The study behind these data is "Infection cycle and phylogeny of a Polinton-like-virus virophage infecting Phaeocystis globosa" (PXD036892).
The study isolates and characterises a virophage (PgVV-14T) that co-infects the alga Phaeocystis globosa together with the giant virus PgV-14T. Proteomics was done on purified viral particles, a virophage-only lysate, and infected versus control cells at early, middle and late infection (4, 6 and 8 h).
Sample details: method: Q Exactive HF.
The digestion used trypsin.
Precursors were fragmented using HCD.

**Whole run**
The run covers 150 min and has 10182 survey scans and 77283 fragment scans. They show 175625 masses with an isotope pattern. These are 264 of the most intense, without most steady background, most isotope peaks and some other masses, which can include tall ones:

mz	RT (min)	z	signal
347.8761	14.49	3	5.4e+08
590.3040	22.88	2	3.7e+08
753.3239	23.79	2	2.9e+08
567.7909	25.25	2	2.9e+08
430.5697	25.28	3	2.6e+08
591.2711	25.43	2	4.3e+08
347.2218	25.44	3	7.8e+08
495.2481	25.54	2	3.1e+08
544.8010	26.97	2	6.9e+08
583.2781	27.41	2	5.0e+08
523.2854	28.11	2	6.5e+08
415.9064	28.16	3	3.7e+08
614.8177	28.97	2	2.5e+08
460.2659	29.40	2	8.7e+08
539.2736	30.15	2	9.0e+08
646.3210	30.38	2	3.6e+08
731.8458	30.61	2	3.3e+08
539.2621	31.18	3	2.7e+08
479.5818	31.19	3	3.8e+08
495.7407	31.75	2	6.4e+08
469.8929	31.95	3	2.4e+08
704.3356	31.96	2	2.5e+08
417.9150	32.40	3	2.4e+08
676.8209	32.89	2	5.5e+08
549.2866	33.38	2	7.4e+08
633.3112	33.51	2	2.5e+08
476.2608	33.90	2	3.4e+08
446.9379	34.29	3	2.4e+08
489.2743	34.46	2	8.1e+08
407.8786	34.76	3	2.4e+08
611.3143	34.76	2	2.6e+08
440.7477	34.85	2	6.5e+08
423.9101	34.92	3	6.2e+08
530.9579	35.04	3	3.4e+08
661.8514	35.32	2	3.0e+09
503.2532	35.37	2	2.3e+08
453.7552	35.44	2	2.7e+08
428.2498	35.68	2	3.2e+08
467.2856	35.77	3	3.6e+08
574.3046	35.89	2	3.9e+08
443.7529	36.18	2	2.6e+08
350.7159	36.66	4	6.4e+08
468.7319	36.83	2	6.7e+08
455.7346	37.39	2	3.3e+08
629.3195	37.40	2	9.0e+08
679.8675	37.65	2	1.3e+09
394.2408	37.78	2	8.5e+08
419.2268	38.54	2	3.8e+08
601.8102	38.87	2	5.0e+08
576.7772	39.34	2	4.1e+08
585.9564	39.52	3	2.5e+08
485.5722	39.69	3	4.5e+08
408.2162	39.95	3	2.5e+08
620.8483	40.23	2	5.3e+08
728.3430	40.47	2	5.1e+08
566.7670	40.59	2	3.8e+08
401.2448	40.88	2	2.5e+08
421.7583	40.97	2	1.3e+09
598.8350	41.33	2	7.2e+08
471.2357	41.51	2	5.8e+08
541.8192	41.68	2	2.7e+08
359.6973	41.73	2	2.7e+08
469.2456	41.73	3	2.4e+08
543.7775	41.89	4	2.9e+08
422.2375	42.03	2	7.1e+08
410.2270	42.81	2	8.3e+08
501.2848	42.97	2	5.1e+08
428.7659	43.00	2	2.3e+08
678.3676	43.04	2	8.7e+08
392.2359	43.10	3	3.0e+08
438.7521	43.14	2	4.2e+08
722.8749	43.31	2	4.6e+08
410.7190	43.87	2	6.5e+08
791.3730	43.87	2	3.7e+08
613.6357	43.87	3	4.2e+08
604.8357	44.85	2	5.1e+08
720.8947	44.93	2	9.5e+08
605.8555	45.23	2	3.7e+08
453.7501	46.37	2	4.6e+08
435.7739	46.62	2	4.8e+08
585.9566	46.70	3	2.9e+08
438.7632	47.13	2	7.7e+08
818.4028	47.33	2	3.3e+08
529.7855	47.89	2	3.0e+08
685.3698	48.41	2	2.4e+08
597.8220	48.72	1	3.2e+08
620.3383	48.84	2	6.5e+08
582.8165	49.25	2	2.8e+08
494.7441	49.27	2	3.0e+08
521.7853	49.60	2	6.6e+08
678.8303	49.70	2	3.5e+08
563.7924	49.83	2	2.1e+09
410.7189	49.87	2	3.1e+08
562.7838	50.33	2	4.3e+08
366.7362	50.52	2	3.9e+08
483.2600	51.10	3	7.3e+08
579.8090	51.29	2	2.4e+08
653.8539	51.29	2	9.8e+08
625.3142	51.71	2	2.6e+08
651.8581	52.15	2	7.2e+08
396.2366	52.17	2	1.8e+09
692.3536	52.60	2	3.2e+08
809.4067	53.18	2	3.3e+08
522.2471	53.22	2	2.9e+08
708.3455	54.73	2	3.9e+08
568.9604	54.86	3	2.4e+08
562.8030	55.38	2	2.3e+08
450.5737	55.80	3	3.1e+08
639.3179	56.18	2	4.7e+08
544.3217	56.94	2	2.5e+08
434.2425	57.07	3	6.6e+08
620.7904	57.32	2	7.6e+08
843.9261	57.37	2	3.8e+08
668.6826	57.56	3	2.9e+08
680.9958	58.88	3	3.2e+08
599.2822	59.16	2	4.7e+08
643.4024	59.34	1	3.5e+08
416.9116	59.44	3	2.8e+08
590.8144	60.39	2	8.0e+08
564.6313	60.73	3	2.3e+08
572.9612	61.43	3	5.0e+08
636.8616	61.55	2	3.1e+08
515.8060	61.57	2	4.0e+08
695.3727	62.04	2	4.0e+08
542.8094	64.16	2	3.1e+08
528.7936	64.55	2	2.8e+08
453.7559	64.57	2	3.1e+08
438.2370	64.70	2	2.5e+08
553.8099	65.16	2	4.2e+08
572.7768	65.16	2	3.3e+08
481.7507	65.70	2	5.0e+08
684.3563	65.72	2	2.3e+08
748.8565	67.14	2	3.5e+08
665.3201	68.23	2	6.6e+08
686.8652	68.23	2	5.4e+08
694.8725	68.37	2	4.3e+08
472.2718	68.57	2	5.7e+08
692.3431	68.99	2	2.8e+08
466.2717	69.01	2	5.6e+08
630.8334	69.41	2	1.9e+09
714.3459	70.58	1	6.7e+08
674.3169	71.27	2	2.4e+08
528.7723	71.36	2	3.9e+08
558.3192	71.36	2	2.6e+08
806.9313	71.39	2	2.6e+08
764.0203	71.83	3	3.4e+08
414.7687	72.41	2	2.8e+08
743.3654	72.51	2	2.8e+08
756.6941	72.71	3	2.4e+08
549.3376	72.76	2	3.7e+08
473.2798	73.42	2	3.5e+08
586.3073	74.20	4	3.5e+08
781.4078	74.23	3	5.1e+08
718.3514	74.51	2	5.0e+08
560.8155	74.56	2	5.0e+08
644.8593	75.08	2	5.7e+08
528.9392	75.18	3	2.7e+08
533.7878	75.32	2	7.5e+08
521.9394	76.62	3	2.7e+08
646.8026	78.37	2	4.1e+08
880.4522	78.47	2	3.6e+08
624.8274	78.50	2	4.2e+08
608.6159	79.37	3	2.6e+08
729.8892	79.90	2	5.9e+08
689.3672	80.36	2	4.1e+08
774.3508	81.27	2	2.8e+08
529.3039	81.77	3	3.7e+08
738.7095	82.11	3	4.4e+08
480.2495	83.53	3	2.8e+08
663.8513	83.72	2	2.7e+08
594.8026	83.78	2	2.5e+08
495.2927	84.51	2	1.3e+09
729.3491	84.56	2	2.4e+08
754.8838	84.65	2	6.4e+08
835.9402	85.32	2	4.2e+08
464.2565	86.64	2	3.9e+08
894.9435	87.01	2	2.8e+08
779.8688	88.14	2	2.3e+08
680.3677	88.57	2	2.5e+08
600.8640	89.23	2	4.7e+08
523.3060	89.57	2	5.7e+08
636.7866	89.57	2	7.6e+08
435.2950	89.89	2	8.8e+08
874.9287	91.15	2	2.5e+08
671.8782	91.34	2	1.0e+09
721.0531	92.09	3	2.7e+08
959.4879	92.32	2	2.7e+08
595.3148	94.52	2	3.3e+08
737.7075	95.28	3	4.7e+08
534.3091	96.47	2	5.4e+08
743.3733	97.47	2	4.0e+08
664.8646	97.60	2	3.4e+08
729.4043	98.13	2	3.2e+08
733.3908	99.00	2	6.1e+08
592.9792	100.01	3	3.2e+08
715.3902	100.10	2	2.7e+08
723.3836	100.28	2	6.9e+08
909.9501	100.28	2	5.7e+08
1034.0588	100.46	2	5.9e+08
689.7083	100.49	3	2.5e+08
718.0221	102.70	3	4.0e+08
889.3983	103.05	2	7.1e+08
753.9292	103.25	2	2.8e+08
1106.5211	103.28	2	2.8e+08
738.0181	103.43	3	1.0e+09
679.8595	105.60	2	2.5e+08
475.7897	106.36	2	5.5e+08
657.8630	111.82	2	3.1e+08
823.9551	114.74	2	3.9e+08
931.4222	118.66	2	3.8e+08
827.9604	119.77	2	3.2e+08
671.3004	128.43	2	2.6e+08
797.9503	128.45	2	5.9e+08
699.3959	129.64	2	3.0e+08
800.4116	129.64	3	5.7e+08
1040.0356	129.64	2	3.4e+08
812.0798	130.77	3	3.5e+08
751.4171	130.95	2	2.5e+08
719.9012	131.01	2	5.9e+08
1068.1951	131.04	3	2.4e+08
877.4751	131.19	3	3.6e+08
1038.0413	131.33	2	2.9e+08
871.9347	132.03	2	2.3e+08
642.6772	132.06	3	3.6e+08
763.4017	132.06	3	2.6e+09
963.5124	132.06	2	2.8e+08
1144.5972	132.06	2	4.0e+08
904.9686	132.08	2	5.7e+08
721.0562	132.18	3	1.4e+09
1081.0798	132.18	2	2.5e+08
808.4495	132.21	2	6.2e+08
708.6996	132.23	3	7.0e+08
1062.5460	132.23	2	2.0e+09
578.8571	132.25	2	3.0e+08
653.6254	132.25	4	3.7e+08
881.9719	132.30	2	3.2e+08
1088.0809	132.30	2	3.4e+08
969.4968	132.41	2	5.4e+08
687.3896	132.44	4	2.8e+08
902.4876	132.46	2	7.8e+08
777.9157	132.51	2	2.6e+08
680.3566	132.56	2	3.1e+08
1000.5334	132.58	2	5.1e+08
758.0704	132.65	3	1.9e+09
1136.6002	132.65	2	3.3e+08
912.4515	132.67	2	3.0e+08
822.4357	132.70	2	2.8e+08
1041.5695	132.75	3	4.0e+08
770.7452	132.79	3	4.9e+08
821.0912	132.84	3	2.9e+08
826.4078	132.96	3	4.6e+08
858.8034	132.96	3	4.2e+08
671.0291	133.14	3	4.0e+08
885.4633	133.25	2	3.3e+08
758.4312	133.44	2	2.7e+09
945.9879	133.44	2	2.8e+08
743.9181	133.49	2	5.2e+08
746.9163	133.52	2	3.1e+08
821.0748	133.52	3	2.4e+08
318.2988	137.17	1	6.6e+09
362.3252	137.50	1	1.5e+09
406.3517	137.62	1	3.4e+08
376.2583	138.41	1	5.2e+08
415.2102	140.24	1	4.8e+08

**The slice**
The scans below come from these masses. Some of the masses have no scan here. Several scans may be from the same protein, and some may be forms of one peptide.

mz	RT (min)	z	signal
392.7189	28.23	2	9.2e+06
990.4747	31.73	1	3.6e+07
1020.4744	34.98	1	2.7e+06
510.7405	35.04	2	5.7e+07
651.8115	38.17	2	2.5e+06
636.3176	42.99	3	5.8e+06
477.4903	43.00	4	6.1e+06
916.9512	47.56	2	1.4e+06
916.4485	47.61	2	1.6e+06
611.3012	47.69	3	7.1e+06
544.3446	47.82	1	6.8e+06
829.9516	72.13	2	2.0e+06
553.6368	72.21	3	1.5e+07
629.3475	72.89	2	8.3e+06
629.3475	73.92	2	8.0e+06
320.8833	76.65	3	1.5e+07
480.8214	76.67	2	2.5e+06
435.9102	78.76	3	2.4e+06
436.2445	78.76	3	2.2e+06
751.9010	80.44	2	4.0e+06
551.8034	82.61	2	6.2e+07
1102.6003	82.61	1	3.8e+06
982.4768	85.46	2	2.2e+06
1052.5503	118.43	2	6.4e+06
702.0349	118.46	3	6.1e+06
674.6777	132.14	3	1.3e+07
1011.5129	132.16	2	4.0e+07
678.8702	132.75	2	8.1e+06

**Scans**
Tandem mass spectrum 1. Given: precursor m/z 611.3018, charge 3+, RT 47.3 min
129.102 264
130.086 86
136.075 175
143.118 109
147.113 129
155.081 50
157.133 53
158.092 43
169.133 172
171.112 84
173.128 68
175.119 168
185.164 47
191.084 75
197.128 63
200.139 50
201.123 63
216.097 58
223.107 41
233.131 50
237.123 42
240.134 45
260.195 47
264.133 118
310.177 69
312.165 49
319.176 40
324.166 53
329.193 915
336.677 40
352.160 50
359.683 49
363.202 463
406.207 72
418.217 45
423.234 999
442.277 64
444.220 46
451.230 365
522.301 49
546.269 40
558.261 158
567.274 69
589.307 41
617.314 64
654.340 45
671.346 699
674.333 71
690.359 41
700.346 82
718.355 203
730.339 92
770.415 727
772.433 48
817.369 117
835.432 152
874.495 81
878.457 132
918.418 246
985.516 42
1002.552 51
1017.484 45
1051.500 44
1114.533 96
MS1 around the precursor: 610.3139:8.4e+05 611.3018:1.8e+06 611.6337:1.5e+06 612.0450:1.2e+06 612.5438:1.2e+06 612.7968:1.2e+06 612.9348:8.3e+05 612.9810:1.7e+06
Marked peaks: 147.11 -> y1 +K, 310.18 -> y2 +Y, 567.27 -> y4 +EQ, 730.34 -> y5 +Y, 817.37 -> y6 +S, 918.42 -> y7 +T, 1017.48 -> y8 +V, 1114.53 -> y9 +P, 546.27 -> b4, 617.31 -> b5 +A, 718.36 -> b6 +T, 359.68 -> b6++, 129.10 -> y1-H2O, 130.09 -> y1-NH3, 700.35 -> b6-H2O, 589.31 -> a5, 690.36 -> a6, 136.08 -> Y immonium
ID: IREM(+15.99)ATPVTSYEQYK (0.99)
Source protein: Uncharacterized protein (PANT1444_LOCUS16853, A0A7S0F3G3, Phaeocystis antarctica)

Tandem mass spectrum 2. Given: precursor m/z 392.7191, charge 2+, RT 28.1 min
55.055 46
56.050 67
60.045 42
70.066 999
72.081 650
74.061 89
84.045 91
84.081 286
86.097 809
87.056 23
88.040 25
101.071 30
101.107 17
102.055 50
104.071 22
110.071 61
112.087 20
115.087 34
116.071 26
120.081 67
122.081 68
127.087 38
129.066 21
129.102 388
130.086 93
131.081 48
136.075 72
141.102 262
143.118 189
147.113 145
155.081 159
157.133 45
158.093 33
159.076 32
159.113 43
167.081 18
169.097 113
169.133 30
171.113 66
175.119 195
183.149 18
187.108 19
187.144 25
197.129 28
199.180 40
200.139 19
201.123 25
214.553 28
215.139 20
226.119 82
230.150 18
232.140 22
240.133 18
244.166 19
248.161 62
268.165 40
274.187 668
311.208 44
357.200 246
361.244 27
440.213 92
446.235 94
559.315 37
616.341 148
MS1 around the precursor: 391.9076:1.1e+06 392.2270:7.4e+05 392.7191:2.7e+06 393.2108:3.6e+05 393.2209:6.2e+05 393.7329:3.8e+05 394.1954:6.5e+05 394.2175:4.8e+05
Marked peaks: 175.12 -> y1 +R, 274.19 -> y2 +V, 446.24 -> y4 +GD, 559.32 -> y5 +L, 616.34 -> y6 +G, 357.20 -> y7++ +P, 169.10 -> b2 +AP, 226.12 -> b3 +G, 158.09 -> y1-NH3, 141.10 -> a2, 127.09 -> int. PG-CO, 143.12 -> int. GL-CO, 155.08 -> int. PG, 171.11 -> int. GL, 268.17 -> int. PGL, 440.21 -> int. PGLGD, 70.07 -> P immonium, 72.08 -> V immonium, 86.10 -> L/I immonium, 88.04 -> D immonium, 112.09 -> R-NH3 immonium
ID: APGLGDVR (0.99)
Source protein: Uncharacterized protein (PANT1444_LOCUS16853, A0A7S0F3G3, Phaeocystis antarctica)

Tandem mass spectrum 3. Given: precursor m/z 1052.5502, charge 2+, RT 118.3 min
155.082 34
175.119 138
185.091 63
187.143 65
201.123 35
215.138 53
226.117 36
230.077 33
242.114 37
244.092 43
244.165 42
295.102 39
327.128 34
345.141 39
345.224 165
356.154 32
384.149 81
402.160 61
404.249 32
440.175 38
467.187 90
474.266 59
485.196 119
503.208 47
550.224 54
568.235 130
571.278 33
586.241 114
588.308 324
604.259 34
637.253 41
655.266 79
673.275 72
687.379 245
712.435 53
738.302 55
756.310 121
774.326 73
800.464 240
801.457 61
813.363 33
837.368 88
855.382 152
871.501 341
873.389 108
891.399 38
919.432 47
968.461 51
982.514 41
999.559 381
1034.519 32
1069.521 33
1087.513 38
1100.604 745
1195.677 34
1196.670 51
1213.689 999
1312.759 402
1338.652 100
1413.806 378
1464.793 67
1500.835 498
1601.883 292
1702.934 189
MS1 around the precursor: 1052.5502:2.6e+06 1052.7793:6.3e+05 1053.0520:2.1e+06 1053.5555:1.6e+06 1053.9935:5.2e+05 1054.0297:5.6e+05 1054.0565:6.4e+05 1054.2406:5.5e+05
Marked peaks: 175.12 -> y1 +R, 345.22 -> y3 +GL, 474.27 -> y4 +E, 588.31 -> y5 +N, 687.38 -> y6 +V, 800.46 -> y7 +L, 871.50 -> y8 +A, 999.56 -> y9 +Q, 1100.60 -> y10 +T, 1213.69 -> y11 +L, 1312.76 -> y12 +V, 1413.81 -> y13 +T, 1500.84 -> y14 +S, 1601.88 -> y15 +T, 1702.93 -> y16 +T, 244.09 -> b3 +AGD, 402.16 -> b5 +GT, 503.21 -> b6 +T, 604.26 -> b7 +T, 891.40 -> b10 +STV, 571.28 -> y5-NH3, 1195.68 -> y11-H2O, 1196.67 -> y11-NH3, 384.15 -> b5-H2O, 485.20 -> b6-H2O, 586.24 -> b7-H2O, 673.28 -> b8-H2O, 774.33 -> b9-H2O, 873.39 -> b10-H2O, 187.14 -> int. LT-CO, 201.12 -> int. TV, 215.14 -> int. LT, 230.08 -> int. GDG
ID: AGDGTTTSTVLTQALVNEGLR (0.98)
Source protein: Uncharacterized protein (PANT1444_LOCUS16853, A0A7S0F3G3, Phaeocystis antarctica)

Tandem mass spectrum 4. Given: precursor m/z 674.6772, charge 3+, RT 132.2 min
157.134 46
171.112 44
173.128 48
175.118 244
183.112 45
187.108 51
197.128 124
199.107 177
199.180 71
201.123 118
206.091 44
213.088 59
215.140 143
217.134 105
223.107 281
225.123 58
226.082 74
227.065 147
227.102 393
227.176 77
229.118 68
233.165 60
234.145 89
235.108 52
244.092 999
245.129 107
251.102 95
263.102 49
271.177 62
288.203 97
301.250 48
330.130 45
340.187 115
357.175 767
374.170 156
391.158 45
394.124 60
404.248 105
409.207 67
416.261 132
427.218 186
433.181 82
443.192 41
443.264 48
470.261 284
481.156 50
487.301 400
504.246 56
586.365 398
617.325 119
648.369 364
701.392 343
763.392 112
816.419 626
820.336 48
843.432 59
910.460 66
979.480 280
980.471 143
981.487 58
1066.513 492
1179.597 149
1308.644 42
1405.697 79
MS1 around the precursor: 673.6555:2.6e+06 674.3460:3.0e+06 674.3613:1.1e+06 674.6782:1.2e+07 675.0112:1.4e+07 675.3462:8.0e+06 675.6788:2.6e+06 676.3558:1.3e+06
Marked peaks: 175.12 -> y1 +R, 288.20 -> y2 +L, 416.26 -> y3 +Q, 487.30 -> y4 +A, 586.37 -> y5 +V, 701.39 -> y6 +D, 816.42 -> y7 +D, 979.48 -> y8 +Y, 1066.51 -> y9 +S, 1179.60 -> y10 +I, 1308.64 -> y11 +E, 1405.70 -> y12 +P, 244.09 -> b2 +DQ, 357.18 -> b3 +L, 470.26 -> b4 +I, 617.33 -> b5 +F, 271.18 -> y2-NH3, 226.08 -> b2-H2O, 227.07 -> b2-NH3, 171.11 -> int. VA, 173.13 -> int. IS-CO, 183.11 -> int. IS-H2O, 199.11 -> int. PE-CO, 199.18 -> int. LI-CO, 201.12 -> int. IS, 217.13 -> int. FP-CO, 223.11 -> int. SY-CO, 227.10 -> int. PE, 227.18 -> int. LI, 245.13 -> int. FP, 251.10 -> int. SY, 330.13 -> int. DDV, 340.19 -> int. PEI, 374.17 -> int. FPE, 394.12 -> int. YDD, 427.22 -> int. PEIS, 481.16 -> int. SYDD
ID: DQLIFPEISYDDVAQLR (0.99)
Source protein: Large ribosomal subunit protein uL5c (rpl5, R9ZS03, Phaeocystis globosa)

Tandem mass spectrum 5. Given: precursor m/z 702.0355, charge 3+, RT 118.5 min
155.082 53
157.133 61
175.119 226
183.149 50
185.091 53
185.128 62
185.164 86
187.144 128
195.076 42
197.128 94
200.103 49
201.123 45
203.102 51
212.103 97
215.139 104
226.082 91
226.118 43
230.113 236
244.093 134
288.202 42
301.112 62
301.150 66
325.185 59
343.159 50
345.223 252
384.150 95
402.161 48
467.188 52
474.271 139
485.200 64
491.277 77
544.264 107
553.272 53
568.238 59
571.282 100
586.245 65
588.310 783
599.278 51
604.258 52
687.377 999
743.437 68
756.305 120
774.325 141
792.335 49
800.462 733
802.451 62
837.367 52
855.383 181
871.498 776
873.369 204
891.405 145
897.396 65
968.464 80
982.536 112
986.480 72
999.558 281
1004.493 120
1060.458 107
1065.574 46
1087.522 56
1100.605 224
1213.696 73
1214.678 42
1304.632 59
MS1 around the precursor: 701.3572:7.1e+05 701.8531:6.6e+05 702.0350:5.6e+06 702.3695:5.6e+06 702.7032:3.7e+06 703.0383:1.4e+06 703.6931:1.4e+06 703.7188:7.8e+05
Same neutral mass as scan 3, at another charge and at about the same time. Shared peaks include that scan's y4, y5, y6, y7, y8, y9, y10 and y11.
Marked peaks: 175.12 -> y1 +R, 288.20 -> y2 +L, 345.22 -> y3 +G, 474.27 -> y4 +E, 588.31 -> y5 +N, 687.38 -> y6 +V, 800.46 -> y7 +L, 871.50 -> y8 +A, 999.56 -> y9 +Q, 1100.61 -> y10 +T, 1213.70 -> y11 +L, 244.09 -> b3 +AGD, 301.11 -> b4 +G, 402.16 -> b5 +T, 604.26 -> b7 +TT, 792.34 -> b9 +ST, 891.41 -> b10 +V, 1004.49 -> b11 +L, 1304.63 -> b14 +TQA, 571.28 -> y5-NH3, 982.54 -> y9-NH3, 491.28 -> y9-H2O++, 226.08 -> b3-H2O, 384.15 -> b5-H2O, 485.20 -> b6-H2O, 586.25 -> b7-H2O, 774.33 -> b9-H2O, 986.48 -> b11-H2O, 1087.52 -> b12-H2O, 157.13 -> int. AL-CO, 185.09 -> int. TT-H2O, 185.13 -> int. AL, 187.14 -> int. LT-CO, 197.13 -> int. LT-H2O, 200.10 -> int. QA, 201.12 -> int. TV, 203.10 -> int. TT, 212.10 -> int. TQ-H2O, 215.14 -> int. LT, 230.11 -> int. TQ, 301.15 -> int. TQA, 343.16 -> int. VNE
ID: AGDGTTTSTVLTQALVNEGLR (0.99)
Source protein: Uncharacterized protein (PANT1444_LOCUS16853, A0A7S0F3G3, Phaeocystis antarctica)

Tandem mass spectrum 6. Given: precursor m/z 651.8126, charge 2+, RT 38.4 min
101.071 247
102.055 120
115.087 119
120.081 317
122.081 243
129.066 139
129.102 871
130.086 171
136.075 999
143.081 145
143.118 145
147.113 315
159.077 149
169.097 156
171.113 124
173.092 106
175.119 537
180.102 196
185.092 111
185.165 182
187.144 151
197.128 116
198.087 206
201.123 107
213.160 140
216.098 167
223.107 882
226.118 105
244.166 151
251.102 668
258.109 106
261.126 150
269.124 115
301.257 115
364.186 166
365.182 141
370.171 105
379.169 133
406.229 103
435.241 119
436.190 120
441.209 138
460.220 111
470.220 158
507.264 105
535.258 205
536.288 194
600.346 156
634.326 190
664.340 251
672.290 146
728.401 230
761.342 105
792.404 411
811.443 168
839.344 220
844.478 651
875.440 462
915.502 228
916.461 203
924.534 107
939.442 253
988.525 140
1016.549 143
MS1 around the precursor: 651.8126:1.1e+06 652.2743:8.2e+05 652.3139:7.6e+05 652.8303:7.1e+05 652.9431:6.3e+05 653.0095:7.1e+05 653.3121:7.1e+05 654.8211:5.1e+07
Marked peaks: 175.12 -> y1 +R, 435.24 -> y3 +M(+15.99)L, 536.29 -> y4 +T, 664.34 -> y5 +Q, 792.40 -> y6 +Q, 939.44 -> y7 +M(+15.99), 470.22 -> y7++, 251.10 -> b2 +SY, 364.19 -> b3 +I, 600.35 -> y5-CH4SO, 728.40 -> y6-CH4SO, 875.44 -> y7-CH4SO, 988.53 -> y8-CH4SO, 223.11 -> a2, 101.07 -> Q immonium, 136.08 -> Y immonium
ID: SYIM(+15.99)QQTM(+15.99)LR (0.99)
Source protein: lactoylglutathione lyase (PANT1444_LOCUS9773, A0A7S0HNM1, Phaeocystis antarctica)

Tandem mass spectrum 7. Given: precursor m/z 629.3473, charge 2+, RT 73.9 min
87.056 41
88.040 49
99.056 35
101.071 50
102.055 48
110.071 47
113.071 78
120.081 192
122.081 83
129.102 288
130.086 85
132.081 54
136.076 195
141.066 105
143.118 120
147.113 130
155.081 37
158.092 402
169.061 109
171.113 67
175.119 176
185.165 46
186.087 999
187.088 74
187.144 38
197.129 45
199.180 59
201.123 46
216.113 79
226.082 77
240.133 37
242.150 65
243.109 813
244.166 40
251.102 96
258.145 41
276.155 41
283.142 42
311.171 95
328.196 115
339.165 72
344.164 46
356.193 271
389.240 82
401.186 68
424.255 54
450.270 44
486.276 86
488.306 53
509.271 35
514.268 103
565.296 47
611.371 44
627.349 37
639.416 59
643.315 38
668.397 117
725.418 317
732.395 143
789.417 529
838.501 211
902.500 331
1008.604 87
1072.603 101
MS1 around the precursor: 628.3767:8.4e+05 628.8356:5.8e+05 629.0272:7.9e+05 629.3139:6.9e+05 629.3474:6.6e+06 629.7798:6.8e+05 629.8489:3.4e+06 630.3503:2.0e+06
Marked peaks: 147.11 -> y1 +K, 276.16 -> y2 +E, 389.24 -> y3 +L, 488.31 -> y4 +V, 732.40 -> y6 +PM(+15.99), 789.42 -> y7 +G, 902.50 -> y8 +L, 1072.60 -> y10 +GL, 186.09 -> b2 +NA, 243.11 -> b3 +G, 356.19 -> b4 +L, 129.10 -> y1-H2O, 130.09 -> y1-NH3, 258.15 -> y2-H2O, 668.40 -> y6-CH4SO, 725.42 -> y7-CH4SO, 838.50 -> y8-CH4SO, 1008.60 -> y10-CH4SO, 169.06 -> b2-NH3, 226.08 -> b3-NH3, 339.17 -> b4-NH3, 509.27 -> b6-NH3, 87.06 -> a1, 158.09 -> a2, 328.20 -> a4, 143.12 -> int. GL-CO, 155.08 -> int. GP, 171.11 -> int. GL, 242.15 -> int. AGL, 344.16 -> int. PM(+15.99)V, 401.19 -> int. GPM(+15.99)V, 102.06 -> E immonium
ID: NAGLLGPM(+15.99)VLEK (0.90); NAGLLGP(+15.99)MVLEK (0.10)
Source protein: Uncharacterized protein (PANT1444_LOCUS16853, A0A7S0F3G3, Phaeocystis antarctica)

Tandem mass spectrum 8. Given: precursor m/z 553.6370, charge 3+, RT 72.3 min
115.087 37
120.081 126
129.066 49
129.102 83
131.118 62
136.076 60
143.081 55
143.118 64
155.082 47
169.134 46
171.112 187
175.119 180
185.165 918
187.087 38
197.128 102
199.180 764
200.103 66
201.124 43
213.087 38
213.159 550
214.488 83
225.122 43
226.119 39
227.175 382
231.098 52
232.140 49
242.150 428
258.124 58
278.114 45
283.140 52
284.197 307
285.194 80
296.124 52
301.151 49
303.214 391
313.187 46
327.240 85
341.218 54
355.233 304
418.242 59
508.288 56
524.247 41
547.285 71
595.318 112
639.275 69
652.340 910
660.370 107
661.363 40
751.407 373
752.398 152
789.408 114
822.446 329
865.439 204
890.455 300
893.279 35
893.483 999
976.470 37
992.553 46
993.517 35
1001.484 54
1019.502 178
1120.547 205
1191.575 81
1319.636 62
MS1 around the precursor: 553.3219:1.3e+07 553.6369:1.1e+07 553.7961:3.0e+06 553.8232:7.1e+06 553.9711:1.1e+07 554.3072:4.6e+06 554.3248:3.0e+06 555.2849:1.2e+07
Marked peaks: 175.12 -> y1 +R, 303.21 -> y2 +K, 418.24 -> y3 +D, 547.29 -> y4 +E, 660.37 -> y5 +L, 789.41 -> y6 +E, 890.46 -> y7 +T, 1019.50 -> y8 +E, 1120.55 -> y9 +T, 1191.58 -> y10 +A, 1319.64 -> y12 +GA, 227.18 -> b2 +IL, 1001.48 -> y8-H2O, 199.18 -> a2, 200.10 -> int. GAA, 242.15 -> int. LGA, 284.20 -> int. LLG, 301.15 -> int. GAAT, 313.19 -> int. LGAA, 355.23 -> int. LLGA
ID: ILLGAATETELEDKR (0.99)
Source protein: Uncharacterized protein (PANT1444_LOCUS16853, A0A7S0F3G3, Phaeocystis antarctica)

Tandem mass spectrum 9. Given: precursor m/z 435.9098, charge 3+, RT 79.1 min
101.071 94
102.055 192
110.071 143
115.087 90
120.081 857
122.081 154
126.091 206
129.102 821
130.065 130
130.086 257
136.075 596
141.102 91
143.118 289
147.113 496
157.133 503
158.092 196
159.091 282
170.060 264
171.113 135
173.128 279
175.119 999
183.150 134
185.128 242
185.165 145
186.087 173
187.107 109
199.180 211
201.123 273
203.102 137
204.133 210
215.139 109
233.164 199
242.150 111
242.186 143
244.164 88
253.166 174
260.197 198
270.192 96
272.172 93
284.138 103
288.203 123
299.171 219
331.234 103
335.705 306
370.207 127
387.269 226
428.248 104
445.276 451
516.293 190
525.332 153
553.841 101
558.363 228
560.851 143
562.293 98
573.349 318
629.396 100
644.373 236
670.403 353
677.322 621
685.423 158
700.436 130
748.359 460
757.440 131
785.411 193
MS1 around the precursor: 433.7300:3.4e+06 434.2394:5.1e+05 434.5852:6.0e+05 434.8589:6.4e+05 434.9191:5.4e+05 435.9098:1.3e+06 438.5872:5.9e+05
Marked peaks: 147.11 -> y1 +K, 260.20 -> y2 +L, 331.23 -> y3 +A, 445.28 -> y4 +N, 558.36 -> y5 +I, 629.40 -> y6 +A, 270.19 -> b2 +LR, 562.29 -> b4 +YE, 677.32 -> b5 +D, 748.36 -> b6 +A, 129.10 -> y1-H2O, 130.09 -> y1-NH3, 242.19 -> y2-H2O, 428.25 -> y4-NH3, 253.17 -> b2-NH3, 299.17 -> int. AIN, 370.21 -> int. AINA, 102.06 -> E immonium, 136.08 -> Y immonium
ID: LRYEDAINALK (0.99)
Source protein: Uncharacterized protein (PANT1444_LOCUS16853, A0A7S0F3G3, Phaeocystis antarctica)

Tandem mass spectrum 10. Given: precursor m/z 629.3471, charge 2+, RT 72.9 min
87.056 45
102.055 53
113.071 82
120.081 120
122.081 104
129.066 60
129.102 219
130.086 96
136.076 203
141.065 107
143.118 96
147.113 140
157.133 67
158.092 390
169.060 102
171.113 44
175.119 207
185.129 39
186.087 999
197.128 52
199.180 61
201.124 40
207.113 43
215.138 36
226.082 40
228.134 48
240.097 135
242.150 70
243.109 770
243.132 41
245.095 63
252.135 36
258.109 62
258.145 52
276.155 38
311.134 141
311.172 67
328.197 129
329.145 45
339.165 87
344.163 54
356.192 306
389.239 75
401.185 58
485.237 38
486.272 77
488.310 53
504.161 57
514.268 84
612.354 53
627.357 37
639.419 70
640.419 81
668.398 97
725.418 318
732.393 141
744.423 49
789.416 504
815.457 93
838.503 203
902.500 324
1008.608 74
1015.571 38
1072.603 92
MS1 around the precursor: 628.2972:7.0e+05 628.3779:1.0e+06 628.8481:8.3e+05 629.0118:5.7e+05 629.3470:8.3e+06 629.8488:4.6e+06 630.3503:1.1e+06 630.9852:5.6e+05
Same precursor as scan 7. Recurring here: scan 7's y1, y2, y3, y4, y6, y7, y8 and y10.
Marked peaks: 147.11 -> y1 +K, 276.16 -> y2 +E, 389.24 -> y3 +L, 488.31 -> y4 +V, 732.39 -> y6 +PM(+15.99), 789.42 -> y7 +G, 902.50 -> y8 +L, 1072.60 -> y10 +GL, 186.09 -> b2 +NA, 243.11 -> b3 +G, 356.19 -> b4 +L, 129.10 -> y1-H2O, 130.09 -> y1-NH3, 258.15 -> y2-H2O, 668.40 -> y6-CH4SO, 725.42 -> y7-CH4SO, 838.50 -> y8-CH4SO, 1008.61 -> y10-CH4SO, 169.06 -> b2-NH3, 226.08 -> b3-NH3, 339.17 -> b4-NH3, 87.06 -> a1, 158.09 -> a2, 328.20 -> a4, 129.07 -> int. AG, 143.12 -> int. GL-CO, 171.11 -> int. GL, 215.14 -> int. LE-CO, 242.15 -> int. AGL, 243.13 -> int. LE, 245.10 -> int. PM(+15.99), 344.16 -> int. PM(+15.99)V, 401.19 -> int. GPM(+15.99)V, 102.06 -> E immonium
ID: NAGLLGPM(+15.99)VLEK (0.90); NAGLLGP(+15.99)MVLEK (0.10)
Source protein: Uncharacterized protein (PANT1444_LOCUS16853, A0A7S0F3G3, Phaeocystis antarctica)

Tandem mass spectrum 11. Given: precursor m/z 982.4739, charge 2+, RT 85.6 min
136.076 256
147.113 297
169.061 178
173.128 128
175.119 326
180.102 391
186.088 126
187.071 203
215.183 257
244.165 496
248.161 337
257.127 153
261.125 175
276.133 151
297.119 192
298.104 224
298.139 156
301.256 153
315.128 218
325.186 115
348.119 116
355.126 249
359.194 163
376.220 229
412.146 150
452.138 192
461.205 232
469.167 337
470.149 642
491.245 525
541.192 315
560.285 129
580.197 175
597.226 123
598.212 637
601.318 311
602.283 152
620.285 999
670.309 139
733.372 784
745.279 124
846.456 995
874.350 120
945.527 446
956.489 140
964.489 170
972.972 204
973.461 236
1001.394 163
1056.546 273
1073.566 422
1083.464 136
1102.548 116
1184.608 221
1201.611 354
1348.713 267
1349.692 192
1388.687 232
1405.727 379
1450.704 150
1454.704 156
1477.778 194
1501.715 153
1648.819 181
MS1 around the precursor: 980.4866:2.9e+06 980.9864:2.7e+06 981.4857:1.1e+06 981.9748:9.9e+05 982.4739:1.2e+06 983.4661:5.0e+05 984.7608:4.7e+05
Marked peaks: 147.11 -> y1 +K, 248.16 -> y2 +T, 376.22 -> y3 +Q, 491.25 -> y4 +D, 620.29 -> y5 +E, 733.37 -> y6 +I, 846.46 -> y7 +L, 945.53 -> y8 +V, 1073.57 -> y9 +Q, 601.32 -> y10++ +Q, 1348.71 -> y11 +F, 1405.73 -> y12 +G, 1648.82 -> y15 +GDA, 186.09 -> b2 +QG, 315.13 -> b3 +E, 359.19 -> y3-NH3, 602.28 -> y5-H2O, 1056.55 -> y9-NH3, 1184.61 -> y10-NH3, 1388.69 -> y12-NH3, 169.06 -> b2-NH3, 297.12 -> b3-H2O, 298.10 -> b3-NH3, 355.13 -> b4-NH3, 469.17 -> b5-H2O, 470.15 -> b5-NH3, 541.19 -> b6-NH3, 597.23 -> b7-H2O, 598.21 -> b7-NH3, 745.28 -> b8-NH3, 1001.39 -> b10-NH3, 1454.70 -> b14-H2O, 972.97 -> parent-H2O++, 973.46 -> parent-NH3++, 187.07 -> int. GE, 257.13 -> int. QQ, 276.13 -> int. FQ
ID: QGEGDAGFQQVLIEDQTK at M+1 (0.99)
Source protein: Protein transport protein SEC23 (PANT1444_LOCUS20432, A0A7S0I4M6, Phaeocystis antarctica)

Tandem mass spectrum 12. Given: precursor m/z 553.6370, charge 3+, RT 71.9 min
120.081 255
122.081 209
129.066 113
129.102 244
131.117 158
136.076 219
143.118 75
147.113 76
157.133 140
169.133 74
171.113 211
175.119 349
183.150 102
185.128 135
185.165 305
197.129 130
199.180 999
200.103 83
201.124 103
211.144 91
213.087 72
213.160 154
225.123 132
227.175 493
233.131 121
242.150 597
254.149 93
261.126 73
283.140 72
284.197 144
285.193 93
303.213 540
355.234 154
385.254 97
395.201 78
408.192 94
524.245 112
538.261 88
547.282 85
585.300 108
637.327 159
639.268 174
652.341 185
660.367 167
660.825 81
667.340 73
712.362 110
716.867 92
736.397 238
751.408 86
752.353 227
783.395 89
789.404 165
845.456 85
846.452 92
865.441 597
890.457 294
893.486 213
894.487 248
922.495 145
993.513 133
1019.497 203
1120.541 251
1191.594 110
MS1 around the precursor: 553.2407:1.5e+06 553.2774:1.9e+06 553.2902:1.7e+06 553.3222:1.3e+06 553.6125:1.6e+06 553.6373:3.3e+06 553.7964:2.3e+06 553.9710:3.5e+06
Same precursor as scan 8 and at about the same time. Recurring here: scan 8's y2, y4, y5, y6, y7, y8, y9 and y10.
Marked peaks: 175.12 -> y1 +R, 303.21 -> y2 +K, 547.28 -> y4 +ED, 660.37 -> y5 +L, 789.40 -> y6 +E, 890.46 -> y7 +T, 1019.50 -> y8 +E, 1120.54 -> y9 +T, 1191.59 -> y10 +A, 716.87 -> y13++ +LGA, 227.18 -> b2 +IL, 199.18 -> a2, 200.10 -> int. GAA, 242.15 -> int. LGA, 284.20 -> int. LLG, 355.23 -> int. LLGA
ID: ILLGAATETELEDKR (0.99)
Source protein: Uncharacterized protein (PANT1444_LOCUS16853, A0A7S0F3G3, Phaeocystis antarctica)

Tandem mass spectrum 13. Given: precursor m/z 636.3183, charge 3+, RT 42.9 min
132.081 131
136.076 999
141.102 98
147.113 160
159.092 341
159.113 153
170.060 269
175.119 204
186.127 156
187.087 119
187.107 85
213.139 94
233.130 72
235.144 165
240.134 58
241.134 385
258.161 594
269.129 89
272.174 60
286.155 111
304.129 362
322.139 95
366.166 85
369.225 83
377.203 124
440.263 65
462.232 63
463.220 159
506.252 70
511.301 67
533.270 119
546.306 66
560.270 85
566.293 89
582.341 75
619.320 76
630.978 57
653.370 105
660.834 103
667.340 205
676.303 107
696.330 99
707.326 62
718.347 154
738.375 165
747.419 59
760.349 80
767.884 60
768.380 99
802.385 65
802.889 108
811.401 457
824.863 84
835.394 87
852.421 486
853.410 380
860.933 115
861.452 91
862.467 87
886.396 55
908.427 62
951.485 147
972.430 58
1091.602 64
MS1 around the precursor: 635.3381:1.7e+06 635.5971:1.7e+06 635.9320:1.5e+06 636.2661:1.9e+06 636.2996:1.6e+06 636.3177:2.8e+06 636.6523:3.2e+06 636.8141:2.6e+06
Marked peaks: 147.11 -> y1 +K, 377.20 -> y3 +SE(+14.02), 506.25 -> y4 +E, 1091.60 -> y9, 546.31 -> y9++, 660.83 -> y11++ +ND, 718.35 -> y12++ +D, 767.88 -> y13++ +V, 811.40 -> y14++ +S, 860.93 -> y15++ +V, 286.16 -> b2 +WV, 802.39 -> y14-H2O++, 802.89 -> y14-NH3++, 852.42 -> y15-NH3++, 258.16 -> a2, 159.09 -> W immonium, 768.38 -> y13++ 13C
ID: WVSVDNDTKEKVESE(+14.02)K (0.85); anything else (0.15)
Source protein: Uncharacterized protein (PANT1444_LOCUS14049, A0A7S0EWD1, Phaeocystis antarctica)

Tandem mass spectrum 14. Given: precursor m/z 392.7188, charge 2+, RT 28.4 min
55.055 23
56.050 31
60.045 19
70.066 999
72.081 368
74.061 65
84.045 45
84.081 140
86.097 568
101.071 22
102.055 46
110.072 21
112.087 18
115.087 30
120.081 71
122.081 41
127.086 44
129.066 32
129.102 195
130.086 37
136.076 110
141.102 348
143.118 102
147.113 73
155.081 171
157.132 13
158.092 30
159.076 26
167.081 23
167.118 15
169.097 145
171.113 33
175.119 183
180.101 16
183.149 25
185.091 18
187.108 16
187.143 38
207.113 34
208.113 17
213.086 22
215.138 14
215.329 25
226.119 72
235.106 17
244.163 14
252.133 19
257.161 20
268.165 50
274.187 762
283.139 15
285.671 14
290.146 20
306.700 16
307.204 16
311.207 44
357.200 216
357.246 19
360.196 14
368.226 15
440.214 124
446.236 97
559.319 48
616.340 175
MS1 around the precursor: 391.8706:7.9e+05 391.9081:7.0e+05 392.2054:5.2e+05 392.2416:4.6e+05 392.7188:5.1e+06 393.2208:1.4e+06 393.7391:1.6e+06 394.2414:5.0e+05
Same precursor as scan 2 and at about the same time. Recurring here: scan 2's b2, b3, y1, y2, y4, y5, y6 and y7++.
Marked peaks: 175.12 -> y1 +R, 274.19 -> y2 +V, 446.24 -> y4 +GD, 559.32 -> y5 +L, 616.34 -> y6 +G, 357.20 -> y7++ +P, 169.10 -> b2 +AP, 226.12 -> b3 +G, 158.09 -> y1-NH3, 257.16 -> y2-NH3, 141.10 -> a2, 127.09 -> int. PG-CO, 143.12 -> int. GL-CO, 155.08 -> int. PG, 171.11 -> int. GL, 268.17 -> int. PGL, 440.21 -> int. PGLGD, 70.07 -> P immonium, 72.08 -> V immonium, 86.10 -> L/I immonium, 112.09 -> R-NH3 immonium
ID: APGLGDVR (0.98)
Source protein: Uncharacterized protein (PANT1444_LOCUS16853, A0A7S0F3G3, Phaeocystis antarctica)

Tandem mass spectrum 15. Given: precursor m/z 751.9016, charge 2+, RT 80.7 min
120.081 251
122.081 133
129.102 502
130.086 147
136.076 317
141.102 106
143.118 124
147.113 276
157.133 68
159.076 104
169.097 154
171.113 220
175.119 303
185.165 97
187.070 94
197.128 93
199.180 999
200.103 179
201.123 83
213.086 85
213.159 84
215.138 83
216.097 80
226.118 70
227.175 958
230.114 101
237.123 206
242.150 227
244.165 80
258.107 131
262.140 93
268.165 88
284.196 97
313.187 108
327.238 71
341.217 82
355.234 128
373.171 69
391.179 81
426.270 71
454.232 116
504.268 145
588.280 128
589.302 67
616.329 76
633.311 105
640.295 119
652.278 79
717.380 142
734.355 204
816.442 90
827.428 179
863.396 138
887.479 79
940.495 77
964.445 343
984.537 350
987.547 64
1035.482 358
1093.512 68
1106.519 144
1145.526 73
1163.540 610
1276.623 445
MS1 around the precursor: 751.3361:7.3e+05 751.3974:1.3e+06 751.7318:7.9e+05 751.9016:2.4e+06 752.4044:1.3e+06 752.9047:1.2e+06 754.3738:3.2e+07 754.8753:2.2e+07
Relative to scan 8, this peptide measures about 156.10 Da lighter. Recurring here: that scan's b2. Moved by the same mass: that scan's y2 to 147.11 (y1 here), y3 to 262.14 (y2 here), y4 to 391.18 (y3 here), y5 to 504.27 (y4 here), y6 to 633.31 (y5 here).
Marked peaks: 147.11 -> y1 +K, 262.14 -> y2 +D, 391.18 -> y3 +E, 504.27 -> y4 +L, 633.31 -> y5 +E, 734.36 -> y6 +T, 863.40 -> y7 +E, 964.45 -> y8 +T, 1035.48 -> y9 +A, 1106.52 -> y10 +A, 1163.54 -> y11 +G, 1276.62 -> y12 +L, 227.18 -> b2 +IL, 129.10 -> y1-H2O, 130.09 -> y1-NH3, 373.17 -> y3-H2O, 1145.53 -> y11-H2O, 199.18 -> a2, 143.12 -> int. LG-CO, 171.11 -> int. LG, 200.10 -> int. GAA, 242.15 -> int. LGA, 284.20 -> int. LLG, 313.19 -> int. LGAA, 355.23 -> int. LLGA
ID: ILLGAATETELEDK (0.99)
Source protein: Uncharacterized protein (PANT1444_LOCUS16853, A0A7S0F3G3, Phaeocystis antarctica)

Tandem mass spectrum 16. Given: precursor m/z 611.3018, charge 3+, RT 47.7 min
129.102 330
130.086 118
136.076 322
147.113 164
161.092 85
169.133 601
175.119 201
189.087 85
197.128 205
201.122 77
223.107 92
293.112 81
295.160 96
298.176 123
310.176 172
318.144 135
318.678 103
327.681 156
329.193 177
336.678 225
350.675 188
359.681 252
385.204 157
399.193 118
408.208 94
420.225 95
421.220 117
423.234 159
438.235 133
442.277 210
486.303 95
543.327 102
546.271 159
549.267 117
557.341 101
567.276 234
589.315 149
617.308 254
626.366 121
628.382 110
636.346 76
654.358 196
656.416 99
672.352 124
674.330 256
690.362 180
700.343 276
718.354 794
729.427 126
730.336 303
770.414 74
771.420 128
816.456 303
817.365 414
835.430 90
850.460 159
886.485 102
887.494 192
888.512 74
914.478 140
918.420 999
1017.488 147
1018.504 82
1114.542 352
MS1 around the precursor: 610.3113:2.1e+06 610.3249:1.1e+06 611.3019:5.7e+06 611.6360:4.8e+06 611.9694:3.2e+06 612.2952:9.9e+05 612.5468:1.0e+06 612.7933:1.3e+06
The same precursor as scan 1 and at about the same time. The peaks in common include scan 1's y1, y2, y4, y5, y6, y7, y8 and y9.
Marked peaks: 147.11 -> y1 +K, 310.18 -> y2 +Y, 438.24 -> y3 +Q, 567.28 -> y4 +E, 730.34 -> y5 +Y, 817.37 -> y6 +S, 918.42 -> y7 +T, 1017.49 -> y8 +V, 1114.54 -> y9 +P, 546.27 -> b4, 617.31 -> b5 +A, 718.35 -> b6 +T, 359.68 -> b6++, 408.21 -> b7++ +P, 914.48 -> b8 +V, 129.10 -> y1-H2O, 130.09 -> y1-NH3, 420.23 -> y3-H2O, 549.27 -> y4-H2O, 654.36 -> b6-CH4SO, 700.34 -> b6-H2O, 350.68 -> b6-H2O++, 589.32 -> a5, 690.36 -> a6, 886.49 -> a8, 161.09 -> int. TS-CO, 169.13 -> int. PV-CO, 189.09 -> int. TS, 197.13 -> int. PV, 201.12 -> int. VT, 293.11 -> int. YE, 298.18 -> int. TPV, 136.08 -> Y immonium
ID: IREM(+15.99)ATPVTSYEQYK (0.99)
Source protein: Uncharacterized protein (PANT1444_LOCUS16853, A0A7S0F3G3, Phaeocystis antarctica)

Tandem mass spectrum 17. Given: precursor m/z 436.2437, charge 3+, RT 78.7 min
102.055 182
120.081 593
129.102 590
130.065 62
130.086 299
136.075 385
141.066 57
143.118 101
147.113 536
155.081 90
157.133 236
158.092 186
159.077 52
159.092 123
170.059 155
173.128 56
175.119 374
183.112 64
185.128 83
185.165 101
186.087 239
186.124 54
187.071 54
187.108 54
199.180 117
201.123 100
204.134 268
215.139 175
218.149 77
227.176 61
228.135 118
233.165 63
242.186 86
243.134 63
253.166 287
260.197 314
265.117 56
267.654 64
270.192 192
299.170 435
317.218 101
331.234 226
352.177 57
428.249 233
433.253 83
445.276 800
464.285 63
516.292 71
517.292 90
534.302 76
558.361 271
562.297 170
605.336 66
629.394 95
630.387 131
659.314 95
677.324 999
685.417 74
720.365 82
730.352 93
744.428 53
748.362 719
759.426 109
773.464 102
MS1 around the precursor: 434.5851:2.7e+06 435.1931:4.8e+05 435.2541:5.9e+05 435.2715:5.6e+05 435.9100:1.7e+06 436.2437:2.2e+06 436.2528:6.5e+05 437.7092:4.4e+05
Marked peaks: 147.11 -> y1 +K, 260.20 -> y2 +L, 331.23 -> y3 +A, 445.28 -> y4 +N, 558.36 -> y5 +I, 629.39 -> y6 +A, 744.43 -> y7 +D, 270.19 -> b2 +LR, 433.25 -> b3 +Y, 562.30 -> b4 +E, 677.32 -> b5 +D, 748.36 -> b6 +A, 129.10 -> y1-H2O, 130.09 -> y1-NH3, 242.19 -> y2-H2O, 428.25 -> y4-NH3, 253.17 -> b2-NH3, 659.31 -> b5-H2O, 730.35 -> b6-H2O, 534.30 -> a4, 720.37 -> a6, 157.13 -> int. AI-CO, 158.09 -> int. NA-CO, 159.08 -> int. DA-CO, 185.13 -> int. AI, 186.09 -> int. NA, 187.07 -> int. DA, 228.14 -> int. IN, 299.17 -> int. AIN, 102.06 -> E immonium, 136.08 -> Y immonium
ID: LRYEDAINALK at M+1 (0.99)
Source protein: Uncharacterized protein (PANT1444_LOCUS16853, A0A7S0F3G3, Phaeocystis antarctica)

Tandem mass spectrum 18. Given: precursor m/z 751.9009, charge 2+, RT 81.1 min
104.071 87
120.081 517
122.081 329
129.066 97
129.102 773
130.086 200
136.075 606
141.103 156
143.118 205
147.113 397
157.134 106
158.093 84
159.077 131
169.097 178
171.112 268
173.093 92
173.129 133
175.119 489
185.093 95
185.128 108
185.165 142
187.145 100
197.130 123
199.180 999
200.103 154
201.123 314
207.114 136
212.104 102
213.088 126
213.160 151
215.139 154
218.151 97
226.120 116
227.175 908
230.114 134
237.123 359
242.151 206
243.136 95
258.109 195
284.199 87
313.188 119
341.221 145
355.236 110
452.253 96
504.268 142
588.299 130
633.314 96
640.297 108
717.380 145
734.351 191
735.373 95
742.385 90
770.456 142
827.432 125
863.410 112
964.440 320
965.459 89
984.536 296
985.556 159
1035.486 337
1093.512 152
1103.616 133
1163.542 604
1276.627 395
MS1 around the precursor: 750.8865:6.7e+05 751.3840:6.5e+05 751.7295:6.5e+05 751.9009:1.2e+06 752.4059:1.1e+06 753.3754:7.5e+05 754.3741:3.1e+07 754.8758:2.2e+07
Same precursor as scan 15 and at about the same time. Shared peaks include that scan's y4, y5, y6, y7, y8, y9, y11 and y12.
Marked peaks: 147.11 -> y1 +K, 504.27 -> y4 +LED, 633.31 -> y5 +E, 734.35 -> y6 +T, 863.41 -> y7 +E, 964.44 -> y8 +T, 1035.49 -> y9 +A, 1163.54 -> y11 +GA, 1276.63 -> y12 +L, 227.18 -> b2 +IL, 129.10 -> y1-H2O, 130.09 -> y1-NH3, 199.18 -> a2, 200.10 -> int. GAA, 242.15 -> int. LGA, 284.20 -> int. LLG, 313.19 -> int. LGAA, 355.24 -> int. LLGA
ID: ILLGAATETELEDK (0.99)
Source protein: Uncharacterized protein (PANT1444_LOCUS16853, A0A7S0F3G3, Phaeocystis antarctica)

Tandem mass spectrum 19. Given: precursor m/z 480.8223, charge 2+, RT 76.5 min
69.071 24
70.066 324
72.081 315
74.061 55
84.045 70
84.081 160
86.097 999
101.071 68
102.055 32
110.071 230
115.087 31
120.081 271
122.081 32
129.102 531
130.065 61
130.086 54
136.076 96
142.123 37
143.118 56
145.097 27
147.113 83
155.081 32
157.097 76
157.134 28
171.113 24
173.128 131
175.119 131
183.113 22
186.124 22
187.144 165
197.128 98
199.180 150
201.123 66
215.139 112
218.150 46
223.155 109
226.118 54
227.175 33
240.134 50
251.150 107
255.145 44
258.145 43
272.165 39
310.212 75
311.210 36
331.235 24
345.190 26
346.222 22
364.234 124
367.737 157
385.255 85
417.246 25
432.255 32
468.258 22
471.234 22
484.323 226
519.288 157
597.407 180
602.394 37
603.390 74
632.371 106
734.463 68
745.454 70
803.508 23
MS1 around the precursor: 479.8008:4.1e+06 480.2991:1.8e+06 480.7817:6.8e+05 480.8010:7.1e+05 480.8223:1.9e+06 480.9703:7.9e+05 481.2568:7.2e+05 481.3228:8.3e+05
Marked peaks: 175.12 -> y1 +R, 385.26 -> y3 +LP, 484.32 -> y4 +V, 597.41 -> y5 +I, 734.46 -> y6 +H, 367.74 -> y6++, 227.18 -> b2 +LI, 364.23 -> b3 +H, 255.15 -> y2-NH3, 346.22 -> b3-H2O, 199.18 -> a2, 223.16 -> int. IH-CO, 251.15 -> int. IH, 310.21 -> int. VLP, 70.07 -> P immonium, 72.08 -> V immonium, 86.10 -> L/I immonium, 110.07 -> H immonium
ID: LIHIVLPR (0.98)
Source protein: Large ribosomal subunit protein uL5c (rpl5, R9ZS03, Phaeocystis globosa)

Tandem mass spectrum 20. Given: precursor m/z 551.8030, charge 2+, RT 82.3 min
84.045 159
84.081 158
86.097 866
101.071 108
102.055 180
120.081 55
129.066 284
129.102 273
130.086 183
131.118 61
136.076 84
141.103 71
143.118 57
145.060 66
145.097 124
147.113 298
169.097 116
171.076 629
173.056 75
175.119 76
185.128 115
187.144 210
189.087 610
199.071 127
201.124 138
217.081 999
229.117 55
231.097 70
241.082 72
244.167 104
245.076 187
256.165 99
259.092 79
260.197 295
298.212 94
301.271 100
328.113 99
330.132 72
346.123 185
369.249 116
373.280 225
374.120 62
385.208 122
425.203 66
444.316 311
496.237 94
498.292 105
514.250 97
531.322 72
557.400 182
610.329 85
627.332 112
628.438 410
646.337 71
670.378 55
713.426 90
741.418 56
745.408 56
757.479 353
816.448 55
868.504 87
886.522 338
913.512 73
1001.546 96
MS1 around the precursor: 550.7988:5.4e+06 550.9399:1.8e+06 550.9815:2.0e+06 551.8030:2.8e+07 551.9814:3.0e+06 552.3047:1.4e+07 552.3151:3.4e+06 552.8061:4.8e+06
Marked peaks: 147.11 -> y1 +K, 260.20 -> y2 +L, 373.28 -> y3 +L, 444.32 -> y4 +A, 557.40 -> y5 +L, 628.44 -> y6 +A, 757.48 -> y7 +E, 886.52 -> y8 +E, 1001.55 -> y9 +D, 217.08 -> b2 +TD, 346.12 -> b3 +E, 129.10 -> y1-H2O, 130.09 -> y1-NH3, 868.50 -> y8-H2O, 199.07 -> b2-H2O, 328.11 -> b3-H2O, 189.09 -> a2, 185.13 -> int. AL, 231.10 -> int. EE-CO, 241.08 -> int. EE-H2O, 245.08 -> int. DE, 256.17 -> int. ALA, 259.09 -> int. EE, 298.21 -> int. LAL, 369.25 -> int. ALAL, 374.12 -> int. DEE, 385.21 -> int. EALA, 84.05 -> E-H2O immonium, 84.08 -> K-NH3 immonium, 86.10 -> L/I immonium, 102.06 -> E immonium
ID: TDEEALALLK (0.99)
Source protein: Large ribosomal subunit protein uL5c (rpl5, R9ZS03, Phaeocystis globosa)

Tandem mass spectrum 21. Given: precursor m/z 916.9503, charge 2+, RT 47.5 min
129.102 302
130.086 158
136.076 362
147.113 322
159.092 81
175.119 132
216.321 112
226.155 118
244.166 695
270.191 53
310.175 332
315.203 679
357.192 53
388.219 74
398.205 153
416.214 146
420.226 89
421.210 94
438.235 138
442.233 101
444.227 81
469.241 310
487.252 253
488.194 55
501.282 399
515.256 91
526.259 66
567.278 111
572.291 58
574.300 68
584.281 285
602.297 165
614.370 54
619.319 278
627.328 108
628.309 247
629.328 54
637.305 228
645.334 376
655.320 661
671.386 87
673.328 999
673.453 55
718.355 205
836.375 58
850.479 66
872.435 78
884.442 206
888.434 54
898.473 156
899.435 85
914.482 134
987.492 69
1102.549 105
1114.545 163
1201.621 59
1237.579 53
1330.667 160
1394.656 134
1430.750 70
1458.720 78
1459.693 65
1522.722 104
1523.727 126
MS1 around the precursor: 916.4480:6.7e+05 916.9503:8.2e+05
Marked peaks: 147.11 -> y1 +K, 310.18 -> y2 +Y, 438.24 -> y3 +Q, 567.28 -> y4 +E, 1114.55 -> y9, 270.19 -> b2 +IR, 718.36 -> b6, 914.48 -> b8 +PV, 1102.55 -> b10 +TS, 1394.66 -> b12 +YE, 1522.72 -> b13 +Q, 129.10 -> y1-H2O, 130.09 -> y1-NH3, 420.23 -> y3-H2O, 421.21 -> y3-NH3, 850.48 -> b8-CH4SO, 1201.62 -> b11-CH4SO, 1330.67 -> b12-CH4SO, 1458.72 -> b13-CH4SO, 136.08 -> Y immonium, 1523.73 -> b13 13C
ID: IREM(+15.99)ATPVTSYEQYK at M+1 (0.99)
Source protein: Uncharacterized protein (PANT1444_LOCUS16853, A0A7S0F3G3, Phaeocystis antarctica)

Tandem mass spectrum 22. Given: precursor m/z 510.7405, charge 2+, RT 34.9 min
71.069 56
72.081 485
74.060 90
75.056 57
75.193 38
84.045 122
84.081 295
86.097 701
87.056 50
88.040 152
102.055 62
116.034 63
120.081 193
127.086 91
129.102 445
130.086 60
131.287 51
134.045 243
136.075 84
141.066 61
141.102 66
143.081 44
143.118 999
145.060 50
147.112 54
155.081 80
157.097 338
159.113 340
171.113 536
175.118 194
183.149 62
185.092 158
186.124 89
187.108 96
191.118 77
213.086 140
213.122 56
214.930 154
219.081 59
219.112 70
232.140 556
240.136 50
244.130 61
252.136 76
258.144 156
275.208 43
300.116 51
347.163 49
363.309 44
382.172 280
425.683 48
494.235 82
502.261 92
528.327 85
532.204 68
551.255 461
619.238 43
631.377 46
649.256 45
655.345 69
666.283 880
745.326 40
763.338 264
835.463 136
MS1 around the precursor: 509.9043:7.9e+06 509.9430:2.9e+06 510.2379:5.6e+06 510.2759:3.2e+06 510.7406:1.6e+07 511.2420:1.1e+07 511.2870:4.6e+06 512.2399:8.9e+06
Marked peaks: 175.12 -> y1 +R, 232.14 -> y2 +G, 347.16 -> y3 +D, 494.24 -> y4 +F, 551.26 -> y5 +G, 666.28 -> y6 +N(+0.98), 763.34 -> y7 +P, 382.17 -> y7++, 425.68 -> y8++ +S, 171.11 -> b2 +GI, 258.14 -> b3 +S, 649.26 -> y6-NH3, 745.33 -> y7-H2O, 240.14 -> b3-H2O, 143.12 -> a2, 157.10 -> int. SP-CO, 185.09 -> int. SP, 213.09 -> int. PN(+0.98), 300.12 -> int. SPN(+0.98), 532.20 -> int. PN(+0.98)GFD, 86.10 -> L/I immonium, 88.04 -> D immonium, 120.08 -> F immonium
ID: GISPN(+0.98)GFDGR (0.99)
Source protein: Large ribosomal subunit protein uL5c (rpl5, R9ZS03, Phaeocystis globosa)

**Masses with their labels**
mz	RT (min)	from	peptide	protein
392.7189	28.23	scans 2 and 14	APGLGDVR	Uncharacterized protein (A0A7S0F3G3)
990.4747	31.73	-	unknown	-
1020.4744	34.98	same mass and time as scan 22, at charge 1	GISPN(+0.98)GFDGR	rpl5
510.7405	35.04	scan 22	GISPN(+0.98)GFDGR	rpl5
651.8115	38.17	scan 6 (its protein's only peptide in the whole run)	SYIM(+15.99)QQTM(+15.99)LR	lactoylglutathione lyase (A0A7S0HNM1) (rests on one peptide)
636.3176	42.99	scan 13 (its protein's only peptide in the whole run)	WVSVDNDTKEKVESE(+14.02)K	Uncharacterized protein (A0A7S0EWD1) (rests on one peptide)
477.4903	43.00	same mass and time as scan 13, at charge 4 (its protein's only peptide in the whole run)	WVSVDNDTKEKVESE(+14.02)K	Uncharacterized protein (A0A7S0EWD1) (rests on one peptide)
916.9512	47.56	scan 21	IREM(+15.99)ATPVTSYEQYK at M+1	Uncharacterized protein (A0A7S0F3G3)
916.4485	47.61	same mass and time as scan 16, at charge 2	IREM(+15.99)ATPVTSYEQYK	Uncharacterized protein (A0A7S0F3G3)
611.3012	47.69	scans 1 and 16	IREM(+15.99)ATPVTSYEQYK	Uncharacterized protein (A0A7S0F3G3)
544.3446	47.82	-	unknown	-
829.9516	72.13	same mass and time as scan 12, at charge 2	ILLGAATETELEDKR	Uncharacterized protein (A0A7S0F3G3)
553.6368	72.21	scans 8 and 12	ILLGAATETELEDKR	Uncharacterized protein (A0A7S0F3G3)
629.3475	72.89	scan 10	NAGLLGPM(+15.99)VLEK (site uncertain)	Uncharacterized protein (A0A7S0F3G3)
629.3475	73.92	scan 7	NAGLLGPM(+15.99)VLEK (site uncertain)	Uncharacterized protein (A0A7S0F3G3)
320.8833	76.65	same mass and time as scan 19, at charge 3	LIHIVLPR	rpl5
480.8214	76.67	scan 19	LIHIVLPR	rpl5
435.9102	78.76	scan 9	LRYEDAINALK	Uncharacterized protein (A0A7S0F3G3)
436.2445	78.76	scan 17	LRYEDAINALK at M+1	Uncharacterized protein (A0A7S0F3G3)
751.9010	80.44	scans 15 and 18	ILLGAATETELEDK	Uncharacterized protein (A0A7S0F3G3)
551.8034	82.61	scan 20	TDEEALALLK	rpl5
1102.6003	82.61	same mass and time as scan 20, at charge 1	TDEEALALLK	rpl5
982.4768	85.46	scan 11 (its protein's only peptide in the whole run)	QGEGDAGFQQVLIEDQTK at M+1	Protein transport protein SEC23 (A0A7S0I4M6) (rests on one peptide)
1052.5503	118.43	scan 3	AGDGTTTSTVLTQALVNEGLR	Uncharacterized protein (A0A7S0F3G3)
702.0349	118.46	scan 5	AGDGTTTSTVLTQALVNEGLR	Uncharacterized protein (A0A7S0F3G3)
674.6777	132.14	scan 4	DQLIFPEISYDDVAQLR	rpl5
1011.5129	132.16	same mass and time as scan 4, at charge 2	DQLIFPEISYDDVAQLR	rpl5
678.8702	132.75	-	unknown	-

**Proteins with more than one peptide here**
- Scans 1, 2, 3, 5, 7, 8, 9, 10, 12, 14, 15, 16, 17, 18 and 21: 7 peptides of Uncharacterized protein (PANT1444_LOCUS16853, A0A7S0F3G3, Phaeocystis antarctica). These scans cover residues 138-158, 184-198, 330-337, 436-461 and 516-527 of its 610 residues.
- Scans 4, 19, 20 and 22: 4 peptides of Large ribosomal subunit protein uL5c (rpl5, R9ZS03, Phaeocystis globosa). These scans cover residues 104-111, 117-126, 135-151 and 163-172 of its 181 residues.